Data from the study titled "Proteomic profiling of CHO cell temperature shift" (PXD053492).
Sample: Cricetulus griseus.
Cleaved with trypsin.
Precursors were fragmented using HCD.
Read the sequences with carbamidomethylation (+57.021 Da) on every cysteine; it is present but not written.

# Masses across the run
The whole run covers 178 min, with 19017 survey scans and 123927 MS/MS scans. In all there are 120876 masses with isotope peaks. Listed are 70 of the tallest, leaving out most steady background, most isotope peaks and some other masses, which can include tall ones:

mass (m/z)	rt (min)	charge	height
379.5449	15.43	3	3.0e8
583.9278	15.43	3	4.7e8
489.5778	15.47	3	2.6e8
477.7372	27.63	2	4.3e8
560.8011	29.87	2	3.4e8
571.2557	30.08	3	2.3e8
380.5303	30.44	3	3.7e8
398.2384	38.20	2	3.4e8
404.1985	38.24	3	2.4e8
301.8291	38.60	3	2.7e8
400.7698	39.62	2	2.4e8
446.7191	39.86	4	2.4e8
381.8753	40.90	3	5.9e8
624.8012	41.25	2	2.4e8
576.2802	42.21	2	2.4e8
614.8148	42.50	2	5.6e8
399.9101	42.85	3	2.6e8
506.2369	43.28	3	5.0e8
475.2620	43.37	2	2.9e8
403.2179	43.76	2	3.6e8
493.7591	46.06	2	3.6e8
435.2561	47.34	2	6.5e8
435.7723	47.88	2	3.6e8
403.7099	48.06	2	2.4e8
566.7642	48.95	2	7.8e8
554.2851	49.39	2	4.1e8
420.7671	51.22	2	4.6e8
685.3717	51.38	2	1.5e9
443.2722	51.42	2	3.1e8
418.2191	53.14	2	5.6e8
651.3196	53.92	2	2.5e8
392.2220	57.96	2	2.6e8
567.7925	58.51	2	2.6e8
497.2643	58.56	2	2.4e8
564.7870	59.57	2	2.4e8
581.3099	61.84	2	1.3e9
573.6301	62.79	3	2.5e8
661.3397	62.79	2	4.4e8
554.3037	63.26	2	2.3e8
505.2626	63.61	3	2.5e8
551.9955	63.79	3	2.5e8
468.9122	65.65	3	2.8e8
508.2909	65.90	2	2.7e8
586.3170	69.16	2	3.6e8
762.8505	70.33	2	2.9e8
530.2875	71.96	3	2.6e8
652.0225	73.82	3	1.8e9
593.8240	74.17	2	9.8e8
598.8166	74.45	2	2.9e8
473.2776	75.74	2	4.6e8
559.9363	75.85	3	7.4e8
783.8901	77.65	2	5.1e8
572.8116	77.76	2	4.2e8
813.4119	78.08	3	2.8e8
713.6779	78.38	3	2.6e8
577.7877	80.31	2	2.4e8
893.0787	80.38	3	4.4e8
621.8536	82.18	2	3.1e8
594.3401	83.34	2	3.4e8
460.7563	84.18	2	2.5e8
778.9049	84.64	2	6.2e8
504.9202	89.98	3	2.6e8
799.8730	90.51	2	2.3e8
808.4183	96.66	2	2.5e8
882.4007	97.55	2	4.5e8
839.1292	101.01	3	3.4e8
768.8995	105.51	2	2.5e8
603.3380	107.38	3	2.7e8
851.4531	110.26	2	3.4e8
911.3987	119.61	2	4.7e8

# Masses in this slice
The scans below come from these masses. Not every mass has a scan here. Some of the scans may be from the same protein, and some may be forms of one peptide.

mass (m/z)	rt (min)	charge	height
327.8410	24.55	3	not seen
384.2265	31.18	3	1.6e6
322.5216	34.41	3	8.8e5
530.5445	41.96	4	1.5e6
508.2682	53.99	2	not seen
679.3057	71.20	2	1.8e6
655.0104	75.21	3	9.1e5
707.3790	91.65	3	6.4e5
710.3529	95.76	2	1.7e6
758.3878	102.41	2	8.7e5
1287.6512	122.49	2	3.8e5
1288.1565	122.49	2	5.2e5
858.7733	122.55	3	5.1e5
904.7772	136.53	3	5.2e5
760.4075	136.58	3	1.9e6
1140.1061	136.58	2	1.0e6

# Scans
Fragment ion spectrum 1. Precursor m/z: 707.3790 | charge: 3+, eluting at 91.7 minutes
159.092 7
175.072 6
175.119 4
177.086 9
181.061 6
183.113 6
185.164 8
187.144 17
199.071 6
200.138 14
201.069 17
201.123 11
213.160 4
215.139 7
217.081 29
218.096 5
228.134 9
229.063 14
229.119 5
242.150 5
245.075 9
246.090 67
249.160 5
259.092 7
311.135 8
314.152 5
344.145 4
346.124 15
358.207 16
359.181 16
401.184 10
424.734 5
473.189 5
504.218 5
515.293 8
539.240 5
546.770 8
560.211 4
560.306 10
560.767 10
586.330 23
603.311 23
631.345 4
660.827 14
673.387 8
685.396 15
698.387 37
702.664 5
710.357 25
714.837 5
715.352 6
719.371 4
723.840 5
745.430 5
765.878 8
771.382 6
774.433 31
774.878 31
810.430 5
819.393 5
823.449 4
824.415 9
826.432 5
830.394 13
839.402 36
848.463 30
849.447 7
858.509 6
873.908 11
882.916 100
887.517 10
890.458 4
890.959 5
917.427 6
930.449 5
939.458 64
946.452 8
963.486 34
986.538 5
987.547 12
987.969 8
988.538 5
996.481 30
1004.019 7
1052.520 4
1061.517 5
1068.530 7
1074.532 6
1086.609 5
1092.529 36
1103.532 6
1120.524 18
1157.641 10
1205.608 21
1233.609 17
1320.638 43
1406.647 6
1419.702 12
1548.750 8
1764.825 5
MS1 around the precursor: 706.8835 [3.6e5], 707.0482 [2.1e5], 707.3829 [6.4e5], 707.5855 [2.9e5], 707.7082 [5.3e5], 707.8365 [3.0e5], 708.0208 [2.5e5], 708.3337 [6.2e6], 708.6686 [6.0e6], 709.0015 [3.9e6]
Annotation:
358.207  y3
560.306  y5
673.387  y6
774.433  y7
887.517  y8
1004.019  y19++
1120.524  b11
560.767  b11++
1233.609  b12
Possible identities:
1. IPEGIHVDSDGLITITTPNK, fairly confident, 90%
Source protein: Elongation factor-like GTPase 1 (Efl1, A0A9J7FRL8)
Likely also present: MNLSEEVDLEDYVARPDK, charge 3, m/z 708.33; its peaks: b2 246.090, y4 515.293, y5 586.330, y6 685.396, y7 848.463, y8 963.486, y9 1092.529, y10 1205.608, y11 1320.638, y12 1419.702, y13 1548.750, y15 1764.825

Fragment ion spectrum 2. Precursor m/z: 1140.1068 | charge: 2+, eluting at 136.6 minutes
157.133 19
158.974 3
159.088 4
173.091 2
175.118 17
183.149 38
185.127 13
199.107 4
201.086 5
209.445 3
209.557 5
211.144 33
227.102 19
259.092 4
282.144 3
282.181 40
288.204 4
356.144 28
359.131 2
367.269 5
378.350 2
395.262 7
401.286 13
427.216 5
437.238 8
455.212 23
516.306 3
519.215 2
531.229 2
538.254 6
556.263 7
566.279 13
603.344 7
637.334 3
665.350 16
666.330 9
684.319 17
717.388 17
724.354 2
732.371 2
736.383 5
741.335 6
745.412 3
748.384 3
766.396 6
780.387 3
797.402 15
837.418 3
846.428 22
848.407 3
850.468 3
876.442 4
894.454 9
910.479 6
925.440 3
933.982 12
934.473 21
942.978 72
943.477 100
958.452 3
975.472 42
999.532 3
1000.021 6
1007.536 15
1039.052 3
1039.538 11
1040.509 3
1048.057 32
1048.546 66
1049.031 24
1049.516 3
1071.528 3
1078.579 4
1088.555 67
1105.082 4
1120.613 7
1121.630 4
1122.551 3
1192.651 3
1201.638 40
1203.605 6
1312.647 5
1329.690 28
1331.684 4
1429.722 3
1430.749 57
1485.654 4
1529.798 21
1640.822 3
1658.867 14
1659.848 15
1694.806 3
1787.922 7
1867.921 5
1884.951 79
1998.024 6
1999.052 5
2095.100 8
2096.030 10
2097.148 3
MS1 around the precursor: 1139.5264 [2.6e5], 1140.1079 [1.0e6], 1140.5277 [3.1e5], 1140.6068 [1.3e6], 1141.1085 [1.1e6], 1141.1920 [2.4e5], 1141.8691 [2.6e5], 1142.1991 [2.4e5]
Annotation:
175.118  y1
288.204  y2
401.286  y3
516.306  y4
603.344  y5
717.388  y6
846.428  y7
975.472  y8
1088.555  y9
1201.638  y10
1329.690  y11
665.350  y11++
1430.749  y12
1529.798  y13
1658.867  y14
1787.922  y15
894.454  y15++
1884.951  y16
942.978  y16++
1998.024  y17
999.532  y17++
2095.100  y18
1048.057  y18++
185.127  b2
282.181  b3
395.262  b4
1078.579  b10
958.452  y8-NH3
1071.528  y9-NH3
1640.822  y14-H2O
1867.921  y16-NH3
933.982  y16-H2O++
934.473  y16-NH3++
1039.052  y18-H2O++
1039.538  y18-NH3++
1659.848  b15-NH3
157.133  a2
367.269  a4
183.149  IP-CO internal
199.107  PE-CO internal
211.144  IP internal
227.102  PE internal
259.092  EE internal
356.144  PEE internal
437.238  PLPE internal
455.212  PEEV internal
556.263  PEEVT internal
566.279  PLPEE internal
684.319  PEEVTQ internal
943.477  y16++ isotope
Possible identities:
1. AIPLPEEVTQILEENSDLIR, confident, 99%
Source protein: Elongation factor-like GTPase 1 (Efl1, A0A9J7FRL8)

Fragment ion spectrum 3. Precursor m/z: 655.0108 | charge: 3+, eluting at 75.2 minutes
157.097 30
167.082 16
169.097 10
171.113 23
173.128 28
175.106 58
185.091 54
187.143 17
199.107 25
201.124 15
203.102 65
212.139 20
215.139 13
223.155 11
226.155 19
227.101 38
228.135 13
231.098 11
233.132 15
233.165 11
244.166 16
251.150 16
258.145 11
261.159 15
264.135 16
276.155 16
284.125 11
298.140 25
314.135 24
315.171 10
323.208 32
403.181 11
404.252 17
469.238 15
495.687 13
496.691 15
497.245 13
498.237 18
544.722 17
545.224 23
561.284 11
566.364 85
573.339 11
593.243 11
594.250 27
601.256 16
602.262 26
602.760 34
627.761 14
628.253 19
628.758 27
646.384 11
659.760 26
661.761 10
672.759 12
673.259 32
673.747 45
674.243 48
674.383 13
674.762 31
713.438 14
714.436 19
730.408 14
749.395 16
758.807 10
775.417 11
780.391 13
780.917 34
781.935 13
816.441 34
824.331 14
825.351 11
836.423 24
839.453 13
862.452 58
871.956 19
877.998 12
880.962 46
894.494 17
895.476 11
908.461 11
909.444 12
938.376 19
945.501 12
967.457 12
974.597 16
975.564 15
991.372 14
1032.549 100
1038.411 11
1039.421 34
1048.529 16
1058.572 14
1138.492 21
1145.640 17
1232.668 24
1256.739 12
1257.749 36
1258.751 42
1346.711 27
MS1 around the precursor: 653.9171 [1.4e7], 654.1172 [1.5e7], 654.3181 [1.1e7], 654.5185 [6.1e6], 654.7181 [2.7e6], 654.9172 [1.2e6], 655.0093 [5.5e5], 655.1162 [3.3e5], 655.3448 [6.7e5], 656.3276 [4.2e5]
Annotation:
276.155  y2
404.252  y3
775.417  y6
862.452  y7
1032.549  y9
1145.640  y10
1232.668  y11
1346.711  y12
730.408  y13++
780.917  y14++
816.441  y15++
880.962  y16++
203.102  b2
403.181  b4
258.145  y2-H2O
871.956  y16-H2O++
185.091  b2-H2O
314.135  b3-H2O
175.106  a2
Possible identities:
1. TTEATLNSLGISEELKEK, confident, 99%
Source protein: Tyrosine-protein kinase receptor UFO (Axl, A0A9J7GHS8)

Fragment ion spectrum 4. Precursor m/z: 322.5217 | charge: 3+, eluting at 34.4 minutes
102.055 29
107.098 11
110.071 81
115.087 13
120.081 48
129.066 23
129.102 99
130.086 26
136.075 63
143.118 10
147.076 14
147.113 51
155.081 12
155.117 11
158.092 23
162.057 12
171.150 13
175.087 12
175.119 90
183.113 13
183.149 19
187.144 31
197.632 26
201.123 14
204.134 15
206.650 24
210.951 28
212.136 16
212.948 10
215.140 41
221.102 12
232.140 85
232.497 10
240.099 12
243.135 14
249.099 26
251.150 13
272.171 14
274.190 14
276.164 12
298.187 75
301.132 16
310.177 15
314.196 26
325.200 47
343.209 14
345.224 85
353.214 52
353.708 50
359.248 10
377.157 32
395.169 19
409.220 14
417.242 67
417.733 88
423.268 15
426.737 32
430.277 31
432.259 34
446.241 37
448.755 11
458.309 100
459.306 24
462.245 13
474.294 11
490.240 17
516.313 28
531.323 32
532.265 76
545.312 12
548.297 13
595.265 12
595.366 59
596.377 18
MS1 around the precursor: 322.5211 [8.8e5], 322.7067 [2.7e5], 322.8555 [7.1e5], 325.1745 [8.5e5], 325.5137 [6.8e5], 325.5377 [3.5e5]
Annotation:
175.119  y1
232.140  y2
345.224  y3
458.309  y4
595.366  y5
298.187  y5++
426.737  y7++
243.135  b2
158.092  y1-NH3
417.733  y7-H2O++
490.240  b4-H2O
215.140  a2
377.157  EQH-H2O internal
395.169  EQH internal
102.055  imm E
110.071  imm H
Possible identities:
1. LEQHLIGR, confident, 99%
Source protein: Elongation factor-like GTPase 1 (Efl1, A0A9J7FRL8)

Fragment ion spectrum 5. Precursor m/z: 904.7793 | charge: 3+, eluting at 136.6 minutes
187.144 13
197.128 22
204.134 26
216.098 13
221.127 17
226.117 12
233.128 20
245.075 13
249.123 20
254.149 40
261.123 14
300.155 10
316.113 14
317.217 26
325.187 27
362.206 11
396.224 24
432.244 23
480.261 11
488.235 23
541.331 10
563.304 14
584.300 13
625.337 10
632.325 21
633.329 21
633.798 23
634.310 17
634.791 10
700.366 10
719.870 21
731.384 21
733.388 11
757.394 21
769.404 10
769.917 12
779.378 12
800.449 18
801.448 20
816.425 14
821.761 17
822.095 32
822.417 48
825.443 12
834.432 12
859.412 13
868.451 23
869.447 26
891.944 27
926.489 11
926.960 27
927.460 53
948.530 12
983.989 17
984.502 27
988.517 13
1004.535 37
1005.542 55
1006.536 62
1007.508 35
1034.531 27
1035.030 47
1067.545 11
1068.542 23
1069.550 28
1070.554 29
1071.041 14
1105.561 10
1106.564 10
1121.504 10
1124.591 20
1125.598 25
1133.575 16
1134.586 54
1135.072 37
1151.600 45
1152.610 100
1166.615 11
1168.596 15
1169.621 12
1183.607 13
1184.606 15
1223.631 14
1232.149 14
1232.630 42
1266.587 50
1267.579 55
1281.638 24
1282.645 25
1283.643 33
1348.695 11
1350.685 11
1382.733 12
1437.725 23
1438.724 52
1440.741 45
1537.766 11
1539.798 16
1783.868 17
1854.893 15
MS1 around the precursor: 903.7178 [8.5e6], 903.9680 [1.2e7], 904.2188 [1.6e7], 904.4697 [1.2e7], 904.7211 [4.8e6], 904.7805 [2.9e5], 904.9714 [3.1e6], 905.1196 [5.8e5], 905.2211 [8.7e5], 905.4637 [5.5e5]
Annotation:
488.235  y4
859.412  y7
1266.587  y10
633.798  y10++
1068.542  y19++
1232.630  y22++
249.123  b2
362.206  b3
731.384  b7
1034.531  b10
1223.631  y22-H2O++
221.127  a2
1006.536  a10
1267.579  y10 isotope
Possible identities:
1. TFLSQPGFVGLEGLPYFLEEPEDK, fairly confident, 90%
Source protein: Tyrosine-protein kinase receptor UFO (Axl, A0A9J7GHS8)
Likely also present: KLDALTTGFGFPVGAATLADEVGVDVAQHVAEDLGK, charge 4, m/z 903.72; its peaks: y2 204.134, y3 317.217, y4 432.244, b5 541.331, y6 632.325, b8 800.449, y8 868.451, b10 1004.535, y10 1067.545, y11 1166.615, y12 1281.638, y14 1437.725

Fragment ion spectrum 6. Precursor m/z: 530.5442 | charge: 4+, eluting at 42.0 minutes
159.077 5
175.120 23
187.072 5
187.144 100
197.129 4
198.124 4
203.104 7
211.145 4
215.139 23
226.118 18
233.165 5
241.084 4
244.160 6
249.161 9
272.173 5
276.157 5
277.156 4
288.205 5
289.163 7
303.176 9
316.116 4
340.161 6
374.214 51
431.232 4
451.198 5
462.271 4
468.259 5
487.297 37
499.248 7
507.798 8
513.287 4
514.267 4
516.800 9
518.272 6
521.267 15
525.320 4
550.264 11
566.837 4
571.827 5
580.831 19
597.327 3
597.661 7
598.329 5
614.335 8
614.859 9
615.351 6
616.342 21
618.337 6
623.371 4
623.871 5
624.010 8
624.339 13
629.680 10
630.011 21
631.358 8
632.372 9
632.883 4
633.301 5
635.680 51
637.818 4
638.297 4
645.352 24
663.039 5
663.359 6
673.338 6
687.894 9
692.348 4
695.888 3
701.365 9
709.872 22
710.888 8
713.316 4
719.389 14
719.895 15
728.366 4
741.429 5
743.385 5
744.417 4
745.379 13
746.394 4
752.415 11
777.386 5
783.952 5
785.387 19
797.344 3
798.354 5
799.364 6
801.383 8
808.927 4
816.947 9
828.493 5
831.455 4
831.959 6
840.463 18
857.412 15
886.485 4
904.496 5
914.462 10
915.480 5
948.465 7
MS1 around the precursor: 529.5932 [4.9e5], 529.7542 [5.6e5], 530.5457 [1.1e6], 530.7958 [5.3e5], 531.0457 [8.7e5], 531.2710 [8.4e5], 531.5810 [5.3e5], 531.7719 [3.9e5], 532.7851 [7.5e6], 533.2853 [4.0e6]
Annotation:
175.120  y1
303.176  y2
374.214  y3
487.297  y4
616.342  y5
745.379  y6
719.389  y12++
840.463  y14++
904.496  y15++
635.680  y16+++
215.139  b2
516.800  b9++
623.871  b11++
687.894  b12++
752.415  b13++
816.947  b14++
598.329  y5-H2O
728.366  y6-NH3
710.888  y12-NH3++
831.455  y14-H2O++
831.959  y14-NH3++
197.129  b2-H2O
507.798  b9-H2O++
614.859  b11-H2O++
615.351  b11-NH3++
187.144  a2
198.124  PQ-CO internal
211.145  LP internal
226.118  PQ internal
340.161  PQN internal
468.259  PQNK internal
719.895  y12++ isotope
Possible identities:
1. TLPQNKPRPLTQEEIAQR, confident, 99%
Source protein: Elongation factor-like GTPase 1 (Efl1, A0A9J7FRL8)

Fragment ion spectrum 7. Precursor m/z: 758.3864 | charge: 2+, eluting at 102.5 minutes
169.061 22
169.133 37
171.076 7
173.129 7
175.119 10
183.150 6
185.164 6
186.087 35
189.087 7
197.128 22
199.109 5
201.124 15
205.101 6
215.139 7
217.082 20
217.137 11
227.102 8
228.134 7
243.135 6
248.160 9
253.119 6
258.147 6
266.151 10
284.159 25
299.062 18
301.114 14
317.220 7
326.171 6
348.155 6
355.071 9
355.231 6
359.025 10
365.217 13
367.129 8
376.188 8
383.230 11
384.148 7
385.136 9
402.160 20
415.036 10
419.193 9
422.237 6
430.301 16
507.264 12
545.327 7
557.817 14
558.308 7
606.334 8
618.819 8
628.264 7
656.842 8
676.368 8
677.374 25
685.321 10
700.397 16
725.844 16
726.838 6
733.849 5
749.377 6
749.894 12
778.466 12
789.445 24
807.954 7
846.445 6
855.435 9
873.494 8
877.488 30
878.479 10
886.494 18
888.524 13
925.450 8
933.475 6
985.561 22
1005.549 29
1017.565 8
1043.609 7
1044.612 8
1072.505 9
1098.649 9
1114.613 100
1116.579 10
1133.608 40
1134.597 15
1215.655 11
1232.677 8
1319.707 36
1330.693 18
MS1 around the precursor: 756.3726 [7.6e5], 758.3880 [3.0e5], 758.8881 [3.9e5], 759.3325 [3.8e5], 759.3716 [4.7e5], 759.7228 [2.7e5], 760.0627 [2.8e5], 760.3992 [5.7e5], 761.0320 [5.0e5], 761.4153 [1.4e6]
Annotation:
317.220  y3
430.301  y4
545.327  y5
676.368  y6
789.445  y7
888.524  y8
1017.565  y9
1114.613  y10
557.817  y10++
1215.655  y11
1330.693  y12
186.087  b2
301.114  b3
402.160  b4
628.264  b6
656.842  y12-H2O++
169.061  b2-NH3
384.148  b4-H2O
385.136  b4-NH3
749.377  precursor-H2O++
326.171  PEV internal
685.321  PEVLMD internal
Possible identities:
1. GQDTPEVLMDIGLK, confident, 99%
Source protein: Tyrosine-protein kinase receptor UFO (Axl, A0A9J7GHS8)

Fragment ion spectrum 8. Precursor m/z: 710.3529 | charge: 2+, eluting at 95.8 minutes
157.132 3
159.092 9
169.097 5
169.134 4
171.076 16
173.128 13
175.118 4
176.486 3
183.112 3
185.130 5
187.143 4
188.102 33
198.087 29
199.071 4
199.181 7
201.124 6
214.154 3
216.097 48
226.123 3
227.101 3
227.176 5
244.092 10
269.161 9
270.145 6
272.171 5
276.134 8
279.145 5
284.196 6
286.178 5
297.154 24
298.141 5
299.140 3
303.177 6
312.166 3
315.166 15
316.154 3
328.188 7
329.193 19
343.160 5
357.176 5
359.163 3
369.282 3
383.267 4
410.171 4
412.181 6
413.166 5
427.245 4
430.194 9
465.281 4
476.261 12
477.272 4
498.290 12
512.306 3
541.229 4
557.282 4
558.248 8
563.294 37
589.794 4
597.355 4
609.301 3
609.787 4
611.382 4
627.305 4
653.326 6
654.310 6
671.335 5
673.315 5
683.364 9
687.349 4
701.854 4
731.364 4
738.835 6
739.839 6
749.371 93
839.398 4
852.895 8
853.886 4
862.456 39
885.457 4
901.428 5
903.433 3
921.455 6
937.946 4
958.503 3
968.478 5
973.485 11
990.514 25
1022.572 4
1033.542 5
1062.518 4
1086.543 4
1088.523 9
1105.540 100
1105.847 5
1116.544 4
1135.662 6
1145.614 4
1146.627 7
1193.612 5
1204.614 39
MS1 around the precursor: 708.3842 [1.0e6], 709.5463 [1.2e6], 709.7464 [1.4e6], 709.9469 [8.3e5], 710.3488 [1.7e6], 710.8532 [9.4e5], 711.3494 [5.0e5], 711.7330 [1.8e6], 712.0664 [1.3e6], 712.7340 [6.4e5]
Annotation:
175.118  y1
272.171  y2
329.193  y3
476.261  y4
563.294  y5
749.371  y6
862.456  y7
990.514  y8
1105.540  y9
1204.614  y10
653.326  y11++
216.097  b2
315.166  b3
430.194  b4
558.248  b5
671.335  b6
312.166  y3-NH3
731.364  y6-H2O
973.485  y8-NH3
1088.523  y9-NH3
198.087  b2-H2O
199.071  b2-NH3
297.154  b3-H2O
298.141  b3-NH3
412.181  b4-H2O
413.166  b4-NH3
541.229  b5-NH3
654.310  b6-NH3
839.398  b7-H2O
188.102  a2
173.128  TV-CO internal
183.112  TV-H2O internal
201.124  TV internal
244.092  DQ internal
343.160  VDQ internal
357.176  DQI internal
159.092  imm W
Possible identities:
1. NTVDQIWSFGPR, confident, 99%
Source protein: Elongation factor-like GTPase 1 (Efl1, A0A9J7FRL8)

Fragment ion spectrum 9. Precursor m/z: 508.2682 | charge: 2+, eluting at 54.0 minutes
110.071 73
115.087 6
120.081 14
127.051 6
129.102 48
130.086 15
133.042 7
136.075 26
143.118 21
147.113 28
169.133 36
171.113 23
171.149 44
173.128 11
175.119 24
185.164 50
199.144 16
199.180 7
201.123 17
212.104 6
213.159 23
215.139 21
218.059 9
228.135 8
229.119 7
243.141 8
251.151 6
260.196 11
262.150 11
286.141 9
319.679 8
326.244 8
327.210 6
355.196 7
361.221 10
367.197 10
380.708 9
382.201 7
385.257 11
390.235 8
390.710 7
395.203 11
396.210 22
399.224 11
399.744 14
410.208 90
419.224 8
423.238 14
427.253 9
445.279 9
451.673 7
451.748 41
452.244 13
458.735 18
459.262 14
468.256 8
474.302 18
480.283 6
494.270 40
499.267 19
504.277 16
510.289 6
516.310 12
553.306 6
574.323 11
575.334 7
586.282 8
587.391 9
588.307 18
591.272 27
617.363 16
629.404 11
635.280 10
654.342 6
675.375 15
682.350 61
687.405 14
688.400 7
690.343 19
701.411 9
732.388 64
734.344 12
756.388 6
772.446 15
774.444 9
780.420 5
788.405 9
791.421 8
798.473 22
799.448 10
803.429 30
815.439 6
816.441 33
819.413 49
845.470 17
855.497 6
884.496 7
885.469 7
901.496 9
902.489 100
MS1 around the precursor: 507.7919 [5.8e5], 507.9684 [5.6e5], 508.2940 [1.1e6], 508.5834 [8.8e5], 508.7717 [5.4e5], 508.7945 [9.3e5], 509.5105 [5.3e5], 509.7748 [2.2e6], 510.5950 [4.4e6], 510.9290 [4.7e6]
Annotation:
175.119  y1
262.150  y2
361.221  y3
474.302  y4
587.391  y5
798.473  y7
399.744  y7++
855.497  y8
218.059  b2
133.042  a1
499.267  precursor-H2O++
Possible identities:
1. CGPNILVSR, fairly confident, 90%
Source protein: Elongation factor-like GTPase 1 (Efl1, A0A9J7FRL8)

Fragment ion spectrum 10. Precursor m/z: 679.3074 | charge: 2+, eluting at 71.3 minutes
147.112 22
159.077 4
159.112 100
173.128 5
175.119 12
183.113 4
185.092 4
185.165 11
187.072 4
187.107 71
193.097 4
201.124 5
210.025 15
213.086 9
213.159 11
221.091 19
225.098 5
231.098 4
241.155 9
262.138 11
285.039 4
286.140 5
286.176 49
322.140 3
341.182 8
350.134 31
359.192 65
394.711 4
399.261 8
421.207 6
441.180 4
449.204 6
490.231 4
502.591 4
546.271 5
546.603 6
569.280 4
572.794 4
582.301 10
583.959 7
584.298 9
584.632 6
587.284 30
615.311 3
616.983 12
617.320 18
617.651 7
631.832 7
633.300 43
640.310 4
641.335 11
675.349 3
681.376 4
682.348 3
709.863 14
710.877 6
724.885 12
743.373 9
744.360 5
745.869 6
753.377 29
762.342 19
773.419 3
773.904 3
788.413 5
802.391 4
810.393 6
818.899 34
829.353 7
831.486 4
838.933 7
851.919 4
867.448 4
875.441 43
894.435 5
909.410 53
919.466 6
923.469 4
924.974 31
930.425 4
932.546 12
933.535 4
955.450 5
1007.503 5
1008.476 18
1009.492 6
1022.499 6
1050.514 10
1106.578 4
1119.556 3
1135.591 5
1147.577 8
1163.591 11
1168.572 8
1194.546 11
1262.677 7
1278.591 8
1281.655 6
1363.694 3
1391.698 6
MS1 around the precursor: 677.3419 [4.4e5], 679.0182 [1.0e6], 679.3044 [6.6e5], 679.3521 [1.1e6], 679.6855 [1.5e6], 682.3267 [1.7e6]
Annotation:
175.119  y1
633.300  y5
762.342  y6
909.410  y7
1008.476  y8
1194.546  y10
221.091  b2
350.134  b3
449.204  b4
193.097  a2
322.140  a3
421.207  a4
Possible identities:
1. YGEVFEPTMER, confident, 99%
Source protein: Tyrosine-protein kinase receptor UFO (Axl, A0A9J7GHS8)
Likely also present: SVVLMSHLGRPDGVPMPDK, charge 3, m/z 679.02; its peaks: y1 147.112, b2 187.107, y2 262.138, b3 286.176, y3 359.192, b4 399.261, y4 490.231, y5 587.284, y7 743.373, y9 955.450, y11 1168.572, y12 1281.655

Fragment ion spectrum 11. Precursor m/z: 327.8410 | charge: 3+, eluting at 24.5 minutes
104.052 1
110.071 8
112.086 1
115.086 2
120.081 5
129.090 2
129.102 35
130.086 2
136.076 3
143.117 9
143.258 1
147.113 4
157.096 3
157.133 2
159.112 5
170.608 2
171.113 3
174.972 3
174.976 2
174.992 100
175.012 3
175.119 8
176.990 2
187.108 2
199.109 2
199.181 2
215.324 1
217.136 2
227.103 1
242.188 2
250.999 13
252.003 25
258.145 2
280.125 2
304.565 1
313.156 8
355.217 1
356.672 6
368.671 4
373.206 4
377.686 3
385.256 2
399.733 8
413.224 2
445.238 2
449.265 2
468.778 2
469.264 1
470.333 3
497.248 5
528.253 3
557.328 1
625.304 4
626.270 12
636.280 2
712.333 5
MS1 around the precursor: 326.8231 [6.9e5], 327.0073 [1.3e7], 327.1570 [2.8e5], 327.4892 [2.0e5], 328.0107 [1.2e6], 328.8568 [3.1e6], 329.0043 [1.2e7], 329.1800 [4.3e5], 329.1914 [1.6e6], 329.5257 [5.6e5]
Annotation:
175.119  y1
413.224  y3
528.253  y4
625.304  y5
313.156  y5++
712.333  y6
356.672  y6++
157.096  b2
129.102  a2
242.188  a3
258.145  GIS internal
110.071  imm H
112.086  imm R-NH3
Possible identities:
1. VGISPDTHR, confident, 99%
Source protein: DnaJ homolog subfamily C member 14 (Dnajc14, G3HRL2)

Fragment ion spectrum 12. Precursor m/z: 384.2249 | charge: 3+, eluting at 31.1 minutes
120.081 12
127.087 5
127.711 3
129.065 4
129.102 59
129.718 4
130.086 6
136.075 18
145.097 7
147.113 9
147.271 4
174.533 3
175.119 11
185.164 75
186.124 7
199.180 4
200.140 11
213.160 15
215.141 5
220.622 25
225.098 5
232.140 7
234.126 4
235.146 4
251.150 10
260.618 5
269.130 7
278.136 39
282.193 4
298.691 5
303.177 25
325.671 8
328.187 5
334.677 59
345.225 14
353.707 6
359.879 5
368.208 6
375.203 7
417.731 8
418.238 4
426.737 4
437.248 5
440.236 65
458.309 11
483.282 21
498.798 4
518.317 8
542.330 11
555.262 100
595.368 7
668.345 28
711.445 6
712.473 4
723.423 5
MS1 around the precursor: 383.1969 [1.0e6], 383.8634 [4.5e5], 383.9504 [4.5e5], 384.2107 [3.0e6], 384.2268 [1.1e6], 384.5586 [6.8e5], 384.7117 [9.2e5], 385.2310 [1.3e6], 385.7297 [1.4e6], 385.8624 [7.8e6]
Against scan 4, the neutral mass is about 185.11 Da heavier. Shared peaks include scan 4's y1, y2, y3, y4, y5 and y7++.
Annotation:
175.119  y1
232.140  y2
345.225  y3
458.309  y4
595.368  y5
723.423  y6
426.737  y7++
483.282  y8++
186.124  b2
353.707  y6-NH3++
417.731  y7-H2O++
Possible identities:
1. GKLEQHLIGR, fairly confident, 90%
Source protein: Elongation factor-like GTPase 1 (Efl1, A0A9J7FRL8)

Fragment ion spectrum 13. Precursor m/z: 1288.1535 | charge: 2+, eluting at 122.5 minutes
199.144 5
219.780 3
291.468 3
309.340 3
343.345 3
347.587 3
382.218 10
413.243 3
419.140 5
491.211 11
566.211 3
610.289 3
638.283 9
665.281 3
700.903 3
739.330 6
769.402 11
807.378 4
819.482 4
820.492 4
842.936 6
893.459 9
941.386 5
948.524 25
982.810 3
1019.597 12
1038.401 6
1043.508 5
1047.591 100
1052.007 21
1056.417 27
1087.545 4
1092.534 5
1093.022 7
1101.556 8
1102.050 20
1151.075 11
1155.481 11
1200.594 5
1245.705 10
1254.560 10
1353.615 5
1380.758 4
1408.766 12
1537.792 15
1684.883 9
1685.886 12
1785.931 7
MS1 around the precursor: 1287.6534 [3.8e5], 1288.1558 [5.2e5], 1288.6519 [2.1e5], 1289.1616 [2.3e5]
Annotation:
382.218  b4
819.482  b8
948.524  b9
1047.591  b10
1245.705  b12
1408.766  b13
1537.792  b14
769.402  b14++
1684.883  b15
842.936  b15++
1785.931  b16
893.459  b16++
1052.007  b19++
1101.556  b20++
1151.075  b21++
1200.594  b22++
1043.508  b19-NH3++
1092.534  b20-H2O++
1093.022  b20-NH3++
1019.597  a10
1380.758  a13
199.144  VV internal
419.140  TSDD internal
491.211  PTYE internal
638.283  PTYEF internal
739.330  PTYEFT internal
820.492  b8 isotope
1102.050  b20++ isotope
1685.886  b15 isotope
Possible identities:
1. RGPAPLNLEVPTYEFTSDDVVVVG selected as M+1, confident, 99%
Source protein: Cytochrome b-c1 complex subunit Rieske, mitochondrial (LOC100759002, A0A8C2LKR8)

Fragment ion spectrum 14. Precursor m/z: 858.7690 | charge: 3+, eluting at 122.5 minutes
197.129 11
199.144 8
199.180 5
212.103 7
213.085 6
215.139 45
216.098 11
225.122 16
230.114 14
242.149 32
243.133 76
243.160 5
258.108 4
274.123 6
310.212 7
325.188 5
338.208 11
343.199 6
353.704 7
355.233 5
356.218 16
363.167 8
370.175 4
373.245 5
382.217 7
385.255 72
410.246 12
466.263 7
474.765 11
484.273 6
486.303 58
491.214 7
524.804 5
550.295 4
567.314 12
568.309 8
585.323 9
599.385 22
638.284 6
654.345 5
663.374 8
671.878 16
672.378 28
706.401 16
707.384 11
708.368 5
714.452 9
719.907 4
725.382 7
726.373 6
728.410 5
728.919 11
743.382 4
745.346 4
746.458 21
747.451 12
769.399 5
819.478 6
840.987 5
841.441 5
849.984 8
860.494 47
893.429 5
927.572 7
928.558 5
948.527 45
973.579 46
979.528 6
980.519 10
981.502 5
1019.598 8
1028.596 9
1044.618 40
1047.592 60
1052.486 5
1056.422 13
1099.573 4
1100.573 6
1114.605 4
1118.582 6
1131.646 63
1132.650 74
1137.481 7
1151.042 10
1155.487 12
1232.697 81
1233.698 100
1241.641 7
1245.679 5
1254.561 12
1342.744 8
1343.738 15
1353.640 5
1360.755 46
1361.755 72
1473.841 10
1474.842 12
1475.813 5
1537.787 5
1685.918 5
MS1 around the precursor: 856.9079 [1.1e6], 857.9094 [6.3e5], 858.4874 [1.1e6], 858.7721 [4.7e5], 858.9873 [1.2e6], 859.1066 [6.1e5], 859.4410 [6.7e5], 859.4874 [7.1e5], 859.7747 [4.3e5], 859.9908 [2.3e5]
Annotation:
373.245  y4
382.217  b4
706.401  b7
353.704  b7++
819.478  b8
410.246  b8++
948.527  b9
474.765  b9++
1047.592  b10
1245.679  b12
1537.787  b14
769.399  b14++
355.233  y4-H2O
1241.641  b23-NH3++
1019.598  a10
Possible identities:
1. RGPAPLNLEVPTYEFTSDDVVVVG, fairly confident, 90%
Source protein: Cytochrome b-c1 complex subunit Rieske, mitochondrial (LOC100759002, A0A8C2LKR8)
Likely also present: ELIQTSALNFLTPLR, charge 2, m/z 858.49; its peaks: b2 243.133, b3 356.218, y3 385.255, b4 484.273, y4 486.303, b5 585.323, y5 599.385, y6 746.458, y7 860.494, y8 973.579, y9 1044.618, y10 1131.646, y11 1232.697, y12 1360.755, y13 1473.841

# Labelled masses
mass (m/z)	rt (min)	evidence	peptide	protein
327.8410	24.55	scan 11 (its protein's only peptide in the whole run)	VGISPDTHR	Dnajc14 (rests on one peptide)
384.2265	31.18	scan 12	GKLEQHLIGR	Efl1
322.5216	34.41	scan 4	LEQHLIGR	Efl1
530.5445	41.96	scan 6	TLPQNKPRPLTQEEIAQR	Efl1
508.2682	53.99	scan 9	CGPNILVSR	Efl1
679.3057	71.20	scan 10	YGEVFEPTMER	Axl
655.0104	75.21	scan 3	TTEATLNSLGISEELKEK	Axl
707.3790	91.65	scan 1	IPEGIHVDSDGLITITTPNK	Efl1
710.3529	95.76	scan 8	NTVDQIWSFGPR	Efl1
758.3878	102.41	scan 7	GQDTPEVLMDIGLK	Axl
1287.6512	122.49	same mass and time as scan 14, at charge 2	RGPAPLNLEVPTYEFTSDDVVVVG	Cytochrome b-c1 complex subunit Rieske, mitochondrial (A0A8C2LKR8)
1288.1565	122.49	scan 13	RGPAPLNLEVPTYEFTSDDVVVVG selected as M+1	Cytochrome b-c1 complex subunit Rieske, mitochondrial (A0A8C2LKR8)
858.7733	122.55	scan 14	RGPAPLNLEVPTYEFTSDDVVVVG	Cytochrome b-c1 complex subunit Rieske, mitochondrial (A0A8C2LKR8)
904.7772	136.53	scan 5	TFLSQPGFVGLEGLPYFLEEPEDK	Axl
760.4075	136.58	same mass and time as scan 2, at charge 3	AIPLPEEVTQILEENSDLIR	Efl1
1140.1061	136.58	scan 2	AIPLPEEVTQILEENSDLIR	Efl1

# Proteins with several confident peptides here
- Scans 1, 2, 4, 6, 8, 9 and 12: 7 peptides of Elongation factor-like GTPase 1 (Efl1, A0A9J7FRL8). These scans cover residues 424-441, 728-747, 755-774, 805-814, 818-829 and 831-839 of its 1127 residues.
- Scans 3, 5, 7 and 10: 4 peptides of Tyrosine-protein kinase receptor UFO (Axl, A0A9J7GHS8). These scans cover residues 119-142, 367-380, 475-485 and 502-519 of its 888 residues.